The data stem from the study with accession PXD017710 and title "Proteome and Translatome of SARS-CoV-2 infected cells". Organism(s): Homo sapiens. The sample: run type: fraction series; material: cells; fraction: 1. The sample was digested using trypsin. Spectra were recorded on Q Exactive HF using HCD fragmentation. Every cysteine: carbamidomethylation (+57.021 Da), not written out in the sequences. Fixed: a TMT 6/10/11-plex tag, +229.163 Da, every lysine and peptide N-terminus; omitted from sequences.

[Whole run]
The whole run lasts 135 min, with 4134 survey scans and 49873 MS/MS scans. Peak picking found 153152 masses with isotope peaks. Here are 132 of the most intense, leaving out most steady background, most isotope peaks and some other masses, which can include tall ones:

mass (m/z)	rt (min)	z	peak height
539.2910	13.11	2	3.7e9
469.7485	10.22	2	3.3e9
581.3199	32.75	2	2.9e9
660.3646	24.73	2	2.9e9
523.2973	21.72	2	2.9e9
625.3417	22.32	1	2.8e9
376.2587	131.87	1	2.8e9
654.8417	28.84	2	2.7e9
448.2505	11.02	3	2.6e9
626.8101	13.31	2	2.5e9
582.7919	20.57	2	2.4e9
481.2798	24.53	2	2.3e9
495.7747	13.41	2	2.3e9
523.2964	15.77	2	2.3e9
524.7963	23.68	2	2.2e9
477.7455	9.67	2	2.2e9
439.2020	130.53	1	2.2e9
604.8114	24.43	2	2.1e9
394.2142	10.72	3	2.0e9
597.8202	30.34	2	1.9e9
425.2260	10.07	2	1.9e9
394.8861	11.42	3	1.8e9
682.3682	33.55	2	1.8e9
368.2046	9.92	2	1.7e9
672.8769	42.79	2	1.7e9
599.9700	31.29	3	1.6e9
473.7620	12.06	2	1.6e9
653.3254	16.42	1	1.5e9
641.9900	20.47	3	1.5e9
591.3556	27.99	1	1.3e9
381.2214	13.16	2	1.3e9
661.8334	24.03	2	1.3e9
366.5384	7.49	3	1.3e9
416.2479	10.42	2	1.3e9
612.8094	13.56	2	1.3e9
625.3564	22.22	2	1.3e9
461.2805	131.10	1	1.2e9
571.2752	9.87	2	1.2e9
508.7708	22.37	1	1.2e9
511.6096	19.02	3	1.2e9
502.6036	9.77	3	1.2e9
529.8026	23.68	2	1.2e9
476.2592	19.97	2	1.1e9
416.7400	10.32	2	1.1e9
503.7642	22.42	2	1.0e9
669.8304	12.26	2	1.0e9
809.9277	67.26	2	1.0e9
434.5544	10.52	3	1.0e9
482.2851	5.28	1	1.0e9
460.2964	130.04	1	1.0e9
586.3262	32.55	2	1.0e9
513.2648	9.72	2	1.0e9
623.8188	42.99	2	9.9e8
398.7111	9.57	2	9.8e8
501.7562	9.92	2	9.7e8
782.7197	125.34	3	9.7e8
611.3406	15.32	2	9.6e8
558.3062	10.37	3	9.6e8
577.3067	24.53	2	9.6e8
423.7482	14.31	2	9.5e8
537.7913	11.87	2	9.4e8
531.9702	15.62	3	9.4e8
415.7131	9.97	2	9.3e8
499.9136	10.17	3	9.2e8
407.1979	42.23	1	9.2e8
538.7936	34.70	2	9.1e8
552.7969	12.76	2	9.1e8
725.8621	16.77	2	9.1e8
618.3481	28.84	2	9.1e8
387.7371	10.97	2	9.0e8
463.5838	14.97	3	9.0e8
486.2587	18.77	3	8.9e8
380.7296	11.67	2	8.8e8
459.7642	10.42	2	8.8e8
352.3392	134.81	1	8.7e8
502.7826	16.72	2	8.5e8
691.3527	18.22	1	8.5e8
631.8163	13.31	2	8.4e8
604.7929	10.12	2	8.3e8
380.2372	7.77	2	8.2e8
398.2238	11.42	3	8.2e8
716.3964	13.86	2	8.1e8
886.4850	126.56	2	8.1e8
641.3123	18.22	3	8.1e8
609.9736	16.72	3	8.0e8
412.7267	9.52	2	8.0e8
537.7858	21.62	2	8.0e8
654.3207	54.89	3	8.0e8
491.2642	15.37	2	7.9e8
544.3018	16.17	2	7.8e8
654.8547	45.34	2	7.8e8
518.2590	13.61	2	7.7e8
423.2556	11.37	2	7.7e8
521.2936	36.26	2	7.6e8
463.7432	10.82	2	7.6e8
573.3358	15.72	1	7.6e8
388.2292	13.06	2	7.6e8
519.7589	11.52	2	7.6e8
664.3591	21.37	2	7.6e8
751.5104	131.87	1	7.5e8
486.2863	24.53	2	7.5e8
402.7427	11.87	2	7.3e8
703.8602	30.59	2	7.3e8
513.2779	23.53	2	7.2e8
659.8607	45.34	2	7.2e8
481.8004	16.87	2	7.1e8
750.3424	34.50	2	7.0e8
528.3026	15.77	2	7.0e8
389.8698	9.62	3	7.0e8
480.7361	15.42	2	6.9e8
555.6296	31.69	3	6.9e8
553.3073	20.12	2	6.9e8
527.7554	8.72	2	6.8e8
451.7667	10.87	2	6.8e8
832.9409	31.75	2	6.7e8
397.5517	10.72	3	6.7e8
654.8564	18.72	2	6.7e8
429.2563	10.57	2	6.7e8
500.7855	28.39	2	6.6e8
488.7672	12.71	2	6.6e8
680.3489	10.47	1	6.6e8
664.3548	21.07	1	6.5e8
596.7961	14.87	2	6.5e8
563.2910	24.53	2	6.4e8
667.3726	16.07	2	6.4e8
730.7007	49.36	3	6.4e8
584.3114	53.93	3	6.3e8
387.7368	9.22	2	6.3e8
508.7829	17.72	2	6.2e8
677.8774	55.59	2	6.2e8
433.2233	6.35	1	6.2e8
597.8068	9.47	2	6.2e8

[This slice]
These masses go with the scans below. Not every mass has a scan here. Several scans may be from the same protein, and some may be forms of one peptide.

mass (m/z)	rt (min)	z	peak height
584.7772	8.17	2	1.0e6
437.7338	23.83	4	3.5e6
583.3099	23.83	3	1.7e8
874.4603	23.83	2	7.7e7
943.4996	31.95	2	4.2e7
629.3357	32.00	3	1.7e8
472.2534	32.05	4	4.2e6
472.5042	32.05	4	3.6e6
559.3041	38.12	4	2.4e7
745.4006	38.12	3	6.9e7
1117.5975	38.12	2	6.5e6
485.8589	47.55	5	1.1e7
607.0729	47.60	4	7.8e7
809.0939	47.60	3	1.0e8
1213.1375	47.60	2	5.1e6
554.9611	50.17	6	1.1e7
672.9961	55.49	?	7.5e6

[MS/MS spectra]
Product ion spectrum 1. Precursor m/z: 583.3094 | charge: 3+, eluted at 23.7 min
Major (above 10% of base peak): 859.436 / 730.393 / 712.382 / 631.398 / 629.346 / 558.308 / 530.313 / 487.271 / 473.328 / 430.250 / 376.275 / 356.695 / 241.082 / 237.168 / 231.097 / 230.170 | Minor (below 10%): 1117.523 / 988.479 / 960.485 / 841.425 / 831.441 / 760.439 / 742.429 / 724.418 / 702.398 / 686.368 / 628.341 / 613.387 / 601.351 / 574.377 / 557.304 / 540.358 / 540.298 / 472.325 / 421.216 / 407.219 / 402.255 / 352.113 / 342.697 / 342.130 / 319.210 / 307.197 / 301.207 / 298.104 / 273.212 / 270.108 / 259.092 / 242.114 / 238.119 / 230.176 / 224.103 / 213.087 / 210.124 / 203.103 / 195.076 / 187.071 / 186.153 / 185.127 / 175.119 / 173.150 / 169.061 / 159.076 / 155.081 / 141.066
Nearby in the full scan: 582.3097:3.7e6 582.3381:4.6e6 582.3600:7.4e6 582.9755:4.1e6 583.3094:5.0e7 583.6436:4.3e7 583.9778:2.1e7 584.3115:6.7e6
Proposed sequence: AEGAATEEEGTPK - very strong
Ions assigned: GT-H2O internal 141.066, GT internal 159.076, EG-H2O internal 169.061, EG internal 187.071, TE-CO internal 203.103, TE-H2O internal 213.087, cleaved tag 230.170, TE internal 231.097, y2++ 237.168, EE-H2O internal 241.082, EE internal 259.092, a1+ 273.212, b1+ 301.207, y4-H2O++ 307.197, y1+ 376.275, a2+ 402.255, b2+ 430.250, y2+ 473.328, b3+ 487.271, a4+ 530.313, b4-H2O+ 540.298, b4+ 558.308, y3+ 574.377, a5+ 601.351, y4-H2O+ 613.387, b5+ 629.346, y4+ 631.398, a6+ 702.398, b6-H2O+ 712.382, b6+ 730.393, y5-H2O+ 742.429, y5+ 760.439, a7+ 831.441, b7-H2O+ 841.425, b7+ 859.436, a8+ 960.485, b8+ 988.479, b9+ 1117.523

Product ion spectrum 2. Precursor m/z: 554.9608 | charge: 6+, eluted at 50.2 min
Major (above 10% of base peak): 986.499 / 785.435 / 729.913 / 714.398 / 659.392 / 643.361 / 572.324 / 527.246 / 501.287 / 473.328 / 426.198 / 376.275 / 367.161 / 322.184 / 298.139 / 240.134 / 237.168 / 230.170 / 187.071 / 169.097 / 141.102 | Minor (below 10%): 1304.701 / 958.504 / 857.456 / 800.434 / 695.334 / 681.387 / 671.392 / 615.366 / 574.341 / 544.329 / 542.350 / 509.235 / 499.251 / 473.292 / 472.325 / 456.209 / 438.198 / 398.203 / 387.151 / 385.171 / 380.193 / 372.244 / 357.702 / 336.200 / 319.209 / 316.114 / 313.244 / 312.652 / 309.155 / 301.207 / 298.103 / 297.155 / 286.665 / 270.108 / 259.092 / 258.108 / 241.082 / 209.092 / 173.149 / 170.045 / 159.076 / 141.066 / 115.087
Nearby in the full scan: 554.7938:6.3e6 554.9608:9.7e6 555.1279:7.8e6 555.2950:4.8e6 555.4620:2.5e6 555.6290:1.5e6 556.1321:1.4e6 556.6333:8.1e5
Proposed sequence: AAEAAAAPAESAAPAAGEEPSKEEGEPK selected as M+1 - strong
Ions assigned: SA-H2O internal 141.066, AP-CO internal 141.102, SA internal 159.076, AP internal 169.097, GE internal 187.071, cleaved tag 230.170, y2++ 237.168, AAP internal 240.134, EE-H2O internal 241.082, AGE internal 258.108, EE internal 259.092, PAAG internal 297.155, GEE-H2O internal 298.103, PAE internal 298.139, b1+ 301.207, GEE internal 316.114, b2+ 372.244, y1+ 376.275, PAES internal 385.171, AGEE internal 387.151, PAAGE internal 426.198, PAESA internal 456.209, a3+ 473.292, y2+ 473.328, b3+ 501.287, PAESAA internal 527.246, PSK internal 542.350, a4+ 544.329, b4+ 572.324, SKE internal 574.341, a5+ 615.366, b5+ 643.361, y4+ 659.392, EPSK internal 671.392, y8++ 681.387, b6+ 714.398, y9++ 729.913, b7+ 785.435, PSKEE internal 800.434, PSKEEG internal 857.456, y14++ 958.504

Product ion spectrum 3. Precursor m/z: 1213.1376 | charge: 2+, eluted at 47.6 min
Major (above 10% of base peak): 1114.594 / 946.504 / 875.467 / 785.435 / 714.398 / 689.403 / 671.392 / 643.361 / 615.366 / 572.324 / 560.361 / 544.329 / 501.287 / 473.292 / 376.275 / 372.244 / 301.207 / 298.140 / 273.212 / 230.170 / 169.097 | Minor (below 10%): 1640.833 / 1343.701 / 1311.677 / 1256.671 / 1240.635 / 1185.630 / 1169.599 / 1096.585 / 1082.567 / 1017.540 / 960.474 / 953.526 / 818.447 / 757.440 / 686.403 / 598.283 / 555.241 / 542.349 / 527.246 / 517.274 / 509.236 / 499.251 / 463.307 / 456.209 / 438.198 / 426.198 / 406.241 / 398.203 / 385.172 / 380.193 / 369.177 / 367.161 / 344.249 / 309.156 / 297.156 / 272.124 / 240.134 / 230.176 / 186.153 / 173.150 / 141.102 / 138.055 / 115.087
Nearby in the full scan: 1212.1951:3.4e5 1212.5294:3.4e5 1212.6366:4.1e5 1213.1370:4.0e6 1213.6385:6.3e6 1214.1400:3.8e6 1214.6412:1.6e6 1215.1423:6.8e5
Proposed sequence: AAEAAAAPAESAAPAAGEEPSK - very strong
Ions assigned: AP-CO internal 141.102, AP internal 169.097, cleaved tag 230.170, AAP internal 240.134, AEA internal 272.124, a1+ 273.212, PAAG internal 297.156, PAE internal 298.140, b1+ 301.207, a2+ 344.249, APAE internal 369.177, b2+ 372.244, y1+ 376.275, PAES internal 385.172, PAAGE internal 426.198, PAESA internal 456.209, y2+ 463.307, a3+ 473.292, b3+ 501.287, PAESAA internal 527.246, y3-H2O+ 542.349, a4+ 544.329, PAAGEE internal 555.241, y3+ 560.361, b4+ 572.324, a5+ 615.366, b5+ 643.361, y4-H2O+ 671.392, a6+ 686.403, y4+ 689.403, b6+ 714.398, a7+ 757.440, b7+ 785.435, y5+ 818.447, y6+ 875.467, y7+ 946.504, b9+ 953.526, y8+ 1017.540, b10+ 1082.567, y9-H2O+ 1096.585, y9+ 1114.594, b11+ 1169.599, y10+ 1185.630, b12+ 1240.635, y11+ 1256.671, b13+ 1311.677, y12+ 1343.701, y15+ 1640.833

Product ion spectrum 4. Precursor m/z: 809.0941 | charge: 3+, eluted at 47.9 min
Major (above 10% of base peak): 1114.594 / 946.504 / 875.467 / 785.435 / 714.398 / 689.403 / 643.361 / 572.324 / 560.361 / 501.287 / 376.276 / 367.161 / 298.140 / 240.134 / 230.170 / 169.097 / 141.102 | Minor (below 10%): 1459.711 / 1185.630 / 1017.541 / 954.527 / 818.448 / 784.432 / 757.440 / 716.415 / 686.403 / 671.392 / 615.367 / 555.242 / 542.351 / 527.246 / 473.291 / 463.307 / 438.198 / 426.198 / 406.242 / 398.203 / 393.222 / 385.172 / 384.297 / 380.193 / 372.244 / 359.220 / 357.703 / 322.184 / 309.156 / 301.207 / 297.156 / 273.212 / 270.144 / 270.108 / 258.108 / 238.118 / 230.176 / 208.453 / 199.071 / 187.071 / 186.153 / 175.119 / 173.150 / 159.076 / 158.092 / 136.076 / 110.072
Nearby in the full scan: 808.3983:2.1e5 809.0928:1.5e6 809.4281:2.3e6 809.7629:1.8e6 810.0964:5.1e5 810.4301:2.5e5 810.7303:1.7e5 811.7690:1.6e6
Same neutral mass as scan 3, at another charge and at about the same time. The peaks in common include that scan's y3+, y4+, y5+, y6+, y7+, y8+, y9+ and y10+.
Proposed sequence: AAEAAAAPAESAAPAAGEEPSK - very strong
Ions assigned: AP-CO internal 141.102, SA internal 159.076, AP internal 169.097, GE internal 187.071, cleaved tag 230.170, AAP internal 240.134, AGE internal 258.108, a1+ 273.212, PAAG internal 297.156, PAE internal 298.140, b1+ 301.207, b2+ 372.244, y1+ 376.276, PAES internal 385.172, PAAGE internal 426.198, y2+ 463.307, a3+ 473.291, b3+ 501.287, PAESAA internal 527.246, y3-H2O+ 542.351, PAAGEE internal 555.242, y3+ 560.361, b4+ 572.324, a5+ 615.367, b5+ 643.361, y4-H2O+ 671.392, a6+ 686.403, y4+ 689.403, b6+ 714.398, a7+ 757.440, b7+ 785.435, y5+ 818.448, y6+ 875.467, y7+ 946.504, y8+ 1017.541, y9+ 1114.594, y10+ 1185.630

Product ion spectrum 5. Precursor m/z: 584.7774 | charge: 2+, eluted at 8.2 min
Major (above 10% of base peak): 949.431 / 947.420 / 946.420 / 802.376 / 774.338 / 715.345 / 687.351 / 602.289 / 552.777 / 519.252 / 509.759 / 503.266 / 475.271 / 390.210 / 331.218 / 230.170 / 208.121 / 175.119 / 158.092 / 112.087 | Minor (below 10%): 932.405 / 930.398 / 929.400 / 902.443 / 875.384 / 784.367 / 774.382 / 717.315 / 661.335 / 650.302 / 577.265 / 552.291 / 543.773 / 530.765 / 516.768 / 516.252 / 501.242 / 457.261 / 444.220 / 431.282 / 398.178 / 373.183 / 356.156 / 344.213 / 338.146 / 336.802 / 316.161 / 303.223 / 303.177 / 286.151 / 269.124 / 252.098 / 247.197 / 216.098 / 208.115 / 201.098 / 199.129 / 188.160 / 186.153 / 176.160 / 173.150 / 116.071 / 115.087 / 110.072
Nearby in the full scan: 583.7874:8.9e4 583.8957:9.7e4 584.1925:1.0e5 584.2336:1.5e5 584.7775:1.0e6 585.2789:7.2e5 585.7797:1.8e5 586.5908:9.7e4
Proposed sequence: TGDM[Oxidation]ESQR - very strong
Ions assigned: imm. R-NH3 112.087, y1-NH3+ 158.092, y1+ 175.119, cleaved tag 230.170, y2-NH3+ 286.151, y2+ 303.177, a1+ 303.223, b1+ 331.218, y3-NH3+ 373.183, y3+ 390.210, a3+ 475.271, y4-H2O+ 501.242, b3+ 503.266, y4+ 519.252, precursor-CH4SO++ 552.777, y5-CH4SO+ 602.289, b4+ 650.302, b5-CH4SO+ 715.345, y6-CH4SO+ 717.315, y7-CH4SO+ 774.338, b6-CH4SO+ 802.376

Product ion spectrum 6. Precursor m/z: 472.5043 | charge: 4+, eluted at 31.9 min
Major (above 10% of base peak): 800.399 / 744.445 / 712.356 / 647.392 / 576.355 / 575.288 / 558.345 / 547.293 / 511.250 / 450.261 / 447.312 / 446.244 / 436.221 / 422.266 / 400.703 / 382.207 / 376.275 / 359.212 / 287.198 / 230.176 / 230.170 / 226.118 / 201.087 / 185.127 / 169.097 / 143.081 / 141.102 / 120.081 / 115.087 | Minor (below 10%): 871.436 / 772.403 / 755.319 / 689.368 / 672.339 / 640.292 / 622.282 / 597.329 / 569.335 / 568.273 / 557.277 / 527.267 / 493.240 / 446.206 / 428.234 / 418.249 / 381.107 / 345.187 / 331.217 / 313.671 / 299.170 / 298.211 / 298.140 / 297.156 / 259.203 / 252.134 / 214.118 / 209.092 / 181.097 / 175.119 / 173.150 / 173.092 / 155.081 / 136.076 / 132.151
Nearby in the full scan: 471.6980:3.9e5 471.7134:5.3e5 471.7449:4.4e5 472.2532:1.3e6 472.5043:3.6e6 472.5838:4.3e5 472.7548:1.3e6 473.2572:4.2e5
Proposed sequence: ESEPQAAAEPAEAK selected as M+1 - very strong
Ions assigned: AA-CO internal 115.087, PA-CO internal 141.102, AA internal 143.081, PA internal 169.097, AE-CO internal 173.092, AE internal 201.087, AAA internal 214.118, PQ internal 226.118, cleaved tag 230.170, PQA internal 297.156, AEP internal 298.140, a1+ 331.217, b1+ 359.212, y1+ 376.275, a2+ 418.249, b2-H2O+ 428.234, b2+ 446.244, y2+ 447.312, a3+ 547.293, b3-H2O+ 557.277, y3-H2O+ 558.345, PQAAAE internal 568.273, b3+ 575.288, y3+ 576.355, y4+ 647.392, b4+ 672.339, y5+ 744.445, a5+ 772.403, b5+ 800.399, b6+ 871.436

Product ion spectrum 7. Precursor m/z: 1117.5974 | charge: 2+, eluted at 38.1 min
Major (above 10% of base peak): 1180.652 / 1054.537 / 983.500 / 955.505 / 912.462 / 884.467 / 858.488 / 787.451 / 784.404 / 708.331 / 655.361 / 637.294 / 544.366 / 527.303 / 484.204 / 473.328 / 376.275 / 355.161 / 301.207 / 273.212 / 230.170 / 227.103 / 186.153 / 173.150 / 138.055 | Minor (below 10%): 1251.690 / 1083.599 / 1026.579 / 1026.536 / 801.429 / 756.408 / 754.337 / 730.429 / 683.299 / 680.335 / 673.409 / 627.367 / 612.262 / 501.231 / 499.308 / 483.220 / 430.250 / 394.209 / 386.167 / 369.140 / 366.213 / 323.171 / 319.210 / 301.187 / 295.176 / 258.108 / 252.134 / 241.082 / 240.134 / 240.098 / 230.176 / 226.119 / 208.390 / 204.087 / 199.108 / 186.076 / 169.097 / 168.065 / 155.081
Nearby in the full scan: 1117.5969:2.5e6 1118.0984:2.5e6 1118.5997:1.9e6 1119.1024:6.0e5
Proposed sequence: APEQEQAAPGPAAGGEAPK - very strong
Ions assigned: PG internal 155.081, AP internal 169.097, PE-CO internal 199.108, APG internal 226.119, PE internal 227.103, cleaved tag 230.170, EQ-H2O internal 240.098, AAP internal 240.134, PGP internal 252.134, EQ internal 258.108, a1+ 273.212, b1+ 301.207, APGP internal 323.171, PEQ internal 355.161, y1+ 376.275, QEQ internal 386.167, PGPAA internal 394.209, y2+ 473.328, PAAGGE internal 483.220, PEQE internal 484.204, a3+ 499.308, b3+ 527.303, y3+ 544.366, PEQEQ internal 612.262, a4+ 627.367, b4+ 655.361, y4+ 673.409, PEQEQA internal 683.299, y5+ 730.429, a5+ 756.408, b5+ 784.404, y6+ 787.451, y7+ 858.488, a6+ 884.467, b6+ 912.462, a7+ 955.505, b7+ 983.500, a8+ 1026.536, y9+ 1026.579, b8+ 1054.537, y10+ 1083.599, y11+ 1180.652, y12+ 1251.690

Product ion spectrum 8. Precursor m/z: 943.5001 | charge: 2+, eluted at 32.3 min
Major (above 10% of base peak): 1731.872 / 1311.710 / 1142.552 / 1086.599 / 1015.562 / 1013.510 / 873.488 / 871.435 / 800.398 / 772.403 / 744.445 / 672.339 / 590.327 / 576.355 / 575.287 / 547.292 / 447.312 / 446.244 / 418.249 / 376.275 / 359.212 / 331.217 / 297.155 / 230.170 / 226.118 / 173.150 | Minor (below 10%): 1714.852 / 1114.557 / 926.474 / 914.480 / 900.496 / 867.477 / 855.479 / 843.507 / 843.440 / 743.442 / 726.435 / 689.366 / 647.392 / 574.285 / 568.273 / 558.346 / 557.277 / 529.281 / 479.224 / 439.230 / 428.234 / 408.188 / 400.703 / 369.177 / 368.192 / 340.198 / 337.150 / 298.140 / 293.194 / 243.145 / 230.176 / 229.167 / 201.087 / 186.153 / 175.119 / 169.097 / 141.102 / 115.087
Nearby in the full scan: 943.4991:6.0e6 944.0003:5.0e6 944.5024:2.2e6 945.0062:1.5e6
Proposed sequence: ESEPQAAAEPAEAK - very strong
Ions assigned: PA-CO internal 141.102, PA internal 169.097, AE internal 201.087, PQ internal 226.118, cleaved tag 230.170, PQA internal 297.155, AEP internal 298.140, a1+ 331.217, b1+ 359.212, PQAA internal 368.192, AAEP internal 369.177, y1+ 376.275, a2+ 418.249, b2-H2O+ 428.234, PQAAA internal 439.230, b2+ 446.244, y2+ 447.312, a3+ 547.292, b3-H2O+ 557.277, y3-H2O+ 558.346, PQAAAE internal 568.273, b3+ 575.287, y3+ 576.355, y4+ 647.392, b4+ 672.339, y5-H2O+ 726.435, y5+ 744.445, a5+ 772.403, b5+ 800.398, a6+ 843.440, y6-H2O+ 855.479, b6+ 871.435, y6+ 873.488, b8+ 1013.510, y8+ 1015.562, y9+ 1086.599, a9+ 1114.557, b9+ 1142.552, y11+ 1311.710

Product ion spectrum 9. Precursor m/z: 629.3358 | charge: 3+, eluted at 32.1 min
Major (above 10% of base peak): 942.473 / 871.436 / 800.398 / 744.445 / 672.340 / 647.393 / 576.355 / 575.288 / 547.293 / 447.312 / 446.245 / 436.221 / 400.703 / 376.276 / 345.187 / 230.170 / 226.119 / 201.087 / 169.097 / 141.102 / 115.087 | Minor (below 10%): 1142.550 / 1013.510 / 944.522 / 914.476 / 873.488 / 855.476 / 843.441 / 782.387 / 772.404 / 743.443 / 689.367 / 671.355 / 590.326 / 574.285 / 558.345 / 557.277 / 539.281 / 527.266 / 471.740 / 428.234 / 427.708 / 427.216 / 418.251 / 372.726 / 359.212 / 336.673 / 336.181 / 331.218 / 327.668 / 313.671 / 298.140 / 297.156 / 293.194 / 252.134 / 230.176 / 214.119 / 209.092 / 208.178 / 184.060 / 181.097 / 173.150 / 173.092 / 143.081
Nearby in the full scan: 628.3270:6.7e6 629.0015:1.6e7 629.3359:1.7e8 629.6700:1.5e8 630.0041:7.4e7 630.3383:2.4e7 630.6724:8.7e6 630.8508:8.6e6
Same neutral mass as scan 8, at another charge and at about the same time. Shared peaks include scan 8's b8+, b9+, y1+, y2+, y3+, y4+, y5+ and y6+.
Proposed sequence: ESEPQAAAEPAEAK - very strong
Ions assigned: AA-CO internal 115.087, PA-CO internal 141.102, AA internal 143.081, PA internal 169.097, AE-CO internal 173.092, AE internal 201.087, AAA internal 214.119, PQ internal 226.119, cleaved tag 230.170, PQA internal 297.156, AEP internal 298.140, a1+ 331.218, b1+ 359.212, y5++ 372.726, y1+ 376.276, a2+ 418.251, b2-H2O+ 428.234, b2+ 446.245, y2+ 447.312, a3+ 547.293, b3-H2O+ 557.277, y3-H2O+ 558.345, b3+ 575.288, y3+ 576.355, y4+ 647.393, b4+ 672.340, y5+ 744.445, a5+ 772.404, b5-H2O+ 782.387, b5+ 800.398, a6+ 843.441, y6-H2O+ 855.476, b6+ 871.436, y6+ 873.488, a7+ 914.476, b7+ 942.473, y7+ 944.522, b8+ 1013.510, b9+ 1142.550

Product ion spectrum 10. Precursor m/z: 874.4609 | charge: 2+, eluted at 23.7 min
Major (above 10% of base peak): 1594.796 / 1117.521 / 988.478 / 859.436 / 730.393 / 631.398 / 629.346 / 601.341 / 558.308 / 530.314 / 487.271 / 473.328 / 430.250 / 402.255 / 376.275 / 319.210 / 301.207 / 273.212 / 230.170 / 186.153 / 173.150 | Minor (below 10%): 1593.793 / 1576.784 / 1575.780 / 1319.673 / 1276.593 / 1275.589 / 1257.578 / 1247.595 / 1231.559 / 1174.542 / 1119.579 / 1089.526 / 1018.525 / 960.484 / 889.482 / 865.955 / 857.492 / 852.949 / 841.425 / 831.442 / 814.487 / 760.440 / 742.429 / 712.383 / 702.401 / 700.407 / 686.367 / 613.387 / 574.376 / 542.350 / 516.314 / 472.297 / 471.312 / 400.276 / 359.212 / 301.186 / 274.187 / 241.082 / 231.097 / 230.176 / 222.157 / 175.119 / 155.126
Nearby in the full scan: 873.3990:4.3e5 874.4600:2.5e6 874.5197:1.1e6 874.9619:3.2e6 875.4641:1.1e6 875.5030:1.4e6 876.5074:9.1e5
The same neutral mass as scan 1, in a different charge state and at about the same time. Shared peaks include that scan's b7+, b8+, b9+, y1+, y2+, y3+, y4+ and y5+.
Proposed sequence: AEGAATEEEGTPK - very strong
Ions assigned: cleaved tag 230.170, TE internal 231.097, a1+ 273.212, b1+ 301.207, y1+ 376.275, a2+ 402.255, b2+ 430.250, y2+ 473.328, b3+ 487.271, a4+ 530.314, b4+ 558.308, y3+ 574.376, y4-H2O+ 613.387, b5+ 629.346, y4+ 631.398, a6+ 702.401, b6-H2O+ 712.383, b6+ 730.393, y5-H2O+ 742.429, y5+ 760.440, a7+ 831.442, b7-H2O+ 841.425, b7+ 859.436, y6+ 889.482, a8+ 960.484, b8+ 988.478, y7+ 1018.525, a9+ 1089.526, b9+ 1117.521, y8+ 1119.579, b10+ 1174.542, a11+ 1247.595, b11-H2O+ 1257.578, b11+ 1275.589, b11+ iso1 1276.593

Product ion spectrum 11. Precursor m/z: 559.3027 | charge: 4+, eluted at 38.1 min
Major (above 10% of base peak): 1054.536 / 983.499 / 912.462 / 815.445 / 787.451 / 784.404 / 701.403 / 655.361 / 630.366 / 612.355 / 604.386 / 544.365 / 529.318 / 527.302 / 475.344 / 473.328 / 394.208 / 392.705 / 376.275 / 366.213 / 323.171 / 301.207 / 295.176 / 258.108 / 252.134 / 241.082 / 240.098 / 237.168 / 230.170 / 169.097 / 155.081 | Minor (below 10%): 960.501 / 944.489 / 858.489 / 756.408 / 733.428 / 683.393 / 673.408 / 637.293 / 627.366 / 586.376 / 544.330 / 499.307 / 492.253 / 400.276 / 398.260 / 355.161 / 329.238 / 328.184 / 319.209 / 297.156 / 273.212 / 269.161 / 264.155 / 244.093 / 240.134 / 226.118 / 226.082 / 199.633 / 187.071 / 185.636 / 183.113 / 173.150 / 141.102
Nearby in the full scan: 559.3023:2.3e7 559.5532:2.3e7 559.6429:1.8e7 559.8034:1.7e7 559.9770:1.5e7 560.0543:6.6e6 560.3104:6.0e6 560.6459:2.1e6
The same neutral mass as scan 7, at another charge and at about the same time. The peaks in common include scan 7's b7+, b8+, y1+, y2+, y3+, y4+, y6+ and y7+.
Proposed sequence: APEQEQAAPGPAAGGEAPK - very strong
Ions assigned: AP-CO internal 141.102, PG internal 155.081, AP internal 169.097, GE internal 187.071, GGE-H2O internal 226.082, APG internal 226.118, cleaved tag 230.170, y2++ 237.168, EQ-H2O internal 240.098, AAP internal 240.134, GGE internal 244.093, PGP internal 252.134, EQ internal 258.108, a1+ 273.212, AAPG internal 297.156, b1+ 301.207, APGP internal 323.171, PEQ internal 355.161, y1+ 376.275, PGPAA internal 394.208, b2+ 398.260, y2+ 473.328, a3+ 499.307, b3+ 527.302, y3+ 544.365, a4+ 627.366, b4+ 655.361, y4+ 673.408, a5+ 756.408, b5+ 784.404, y6+ 787.451, y7+ 858.489, b6+ 912.462, b7+ 983.499, b8+ 1054.536

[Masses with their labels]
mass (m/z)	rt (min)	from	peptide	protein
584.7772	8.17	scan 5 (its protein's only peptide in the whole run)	TGDM[Oxidation]ESQR	TBCC (rests on one peptide)
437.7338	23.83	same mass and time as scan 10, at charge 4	AEGAATEEEGTPK	BASP1
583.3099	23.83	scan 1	AEGAATEEEGTPK	BASP1
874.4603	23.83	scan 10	AEGAATEEEGTPK	BASP1
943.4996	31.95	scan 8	ESEPQAAAEPAEAK	BASP1
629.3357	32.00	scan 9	ESEPQAAAEPAEAK	BASP1
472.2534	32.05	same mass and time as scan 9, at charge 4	ESEPQAAAEPAEAK	BASP1
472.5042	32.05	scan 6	ESEPQAAAEPAEAK selected as M+1	BASP1
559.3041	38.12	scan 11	APEQEQAAPGPAAGGEAPK	BASP1
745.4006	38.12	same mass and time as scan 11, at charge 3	APEQEQAAPGPAAGGEAPK	BASP1
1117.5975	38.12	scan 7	APEQEQAAPGPAAGGEAPK	BASP1
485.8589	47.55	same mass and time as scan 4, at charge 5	AAEAAAAPAESAAPAAGEEPSK	BASP1
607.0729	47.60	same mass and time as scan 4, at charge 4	AAEAAAAPAESAAPAAGEEPSK	BASP1
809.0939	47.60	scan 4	AAEAAAAPAESAAPAAGEEPSK	BASP1
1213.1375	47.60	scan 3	AAEAAAAPAESAAPAAGEEPSK	BASP1
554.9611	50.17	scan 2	AAEAAAAPAESAAPAAGEEPSKEEGEPK selected as M+1	BASP1
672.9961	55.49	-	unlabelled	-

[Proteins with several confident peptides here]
- Scans 1, 2, 3, 4, 6, 7, 8, 9, 10 and 11: 5 peptides of Brain acid soluble protein 1 (BASP1, P80723). These scans cover residues 26-52 and 103-149 of its 227 residues.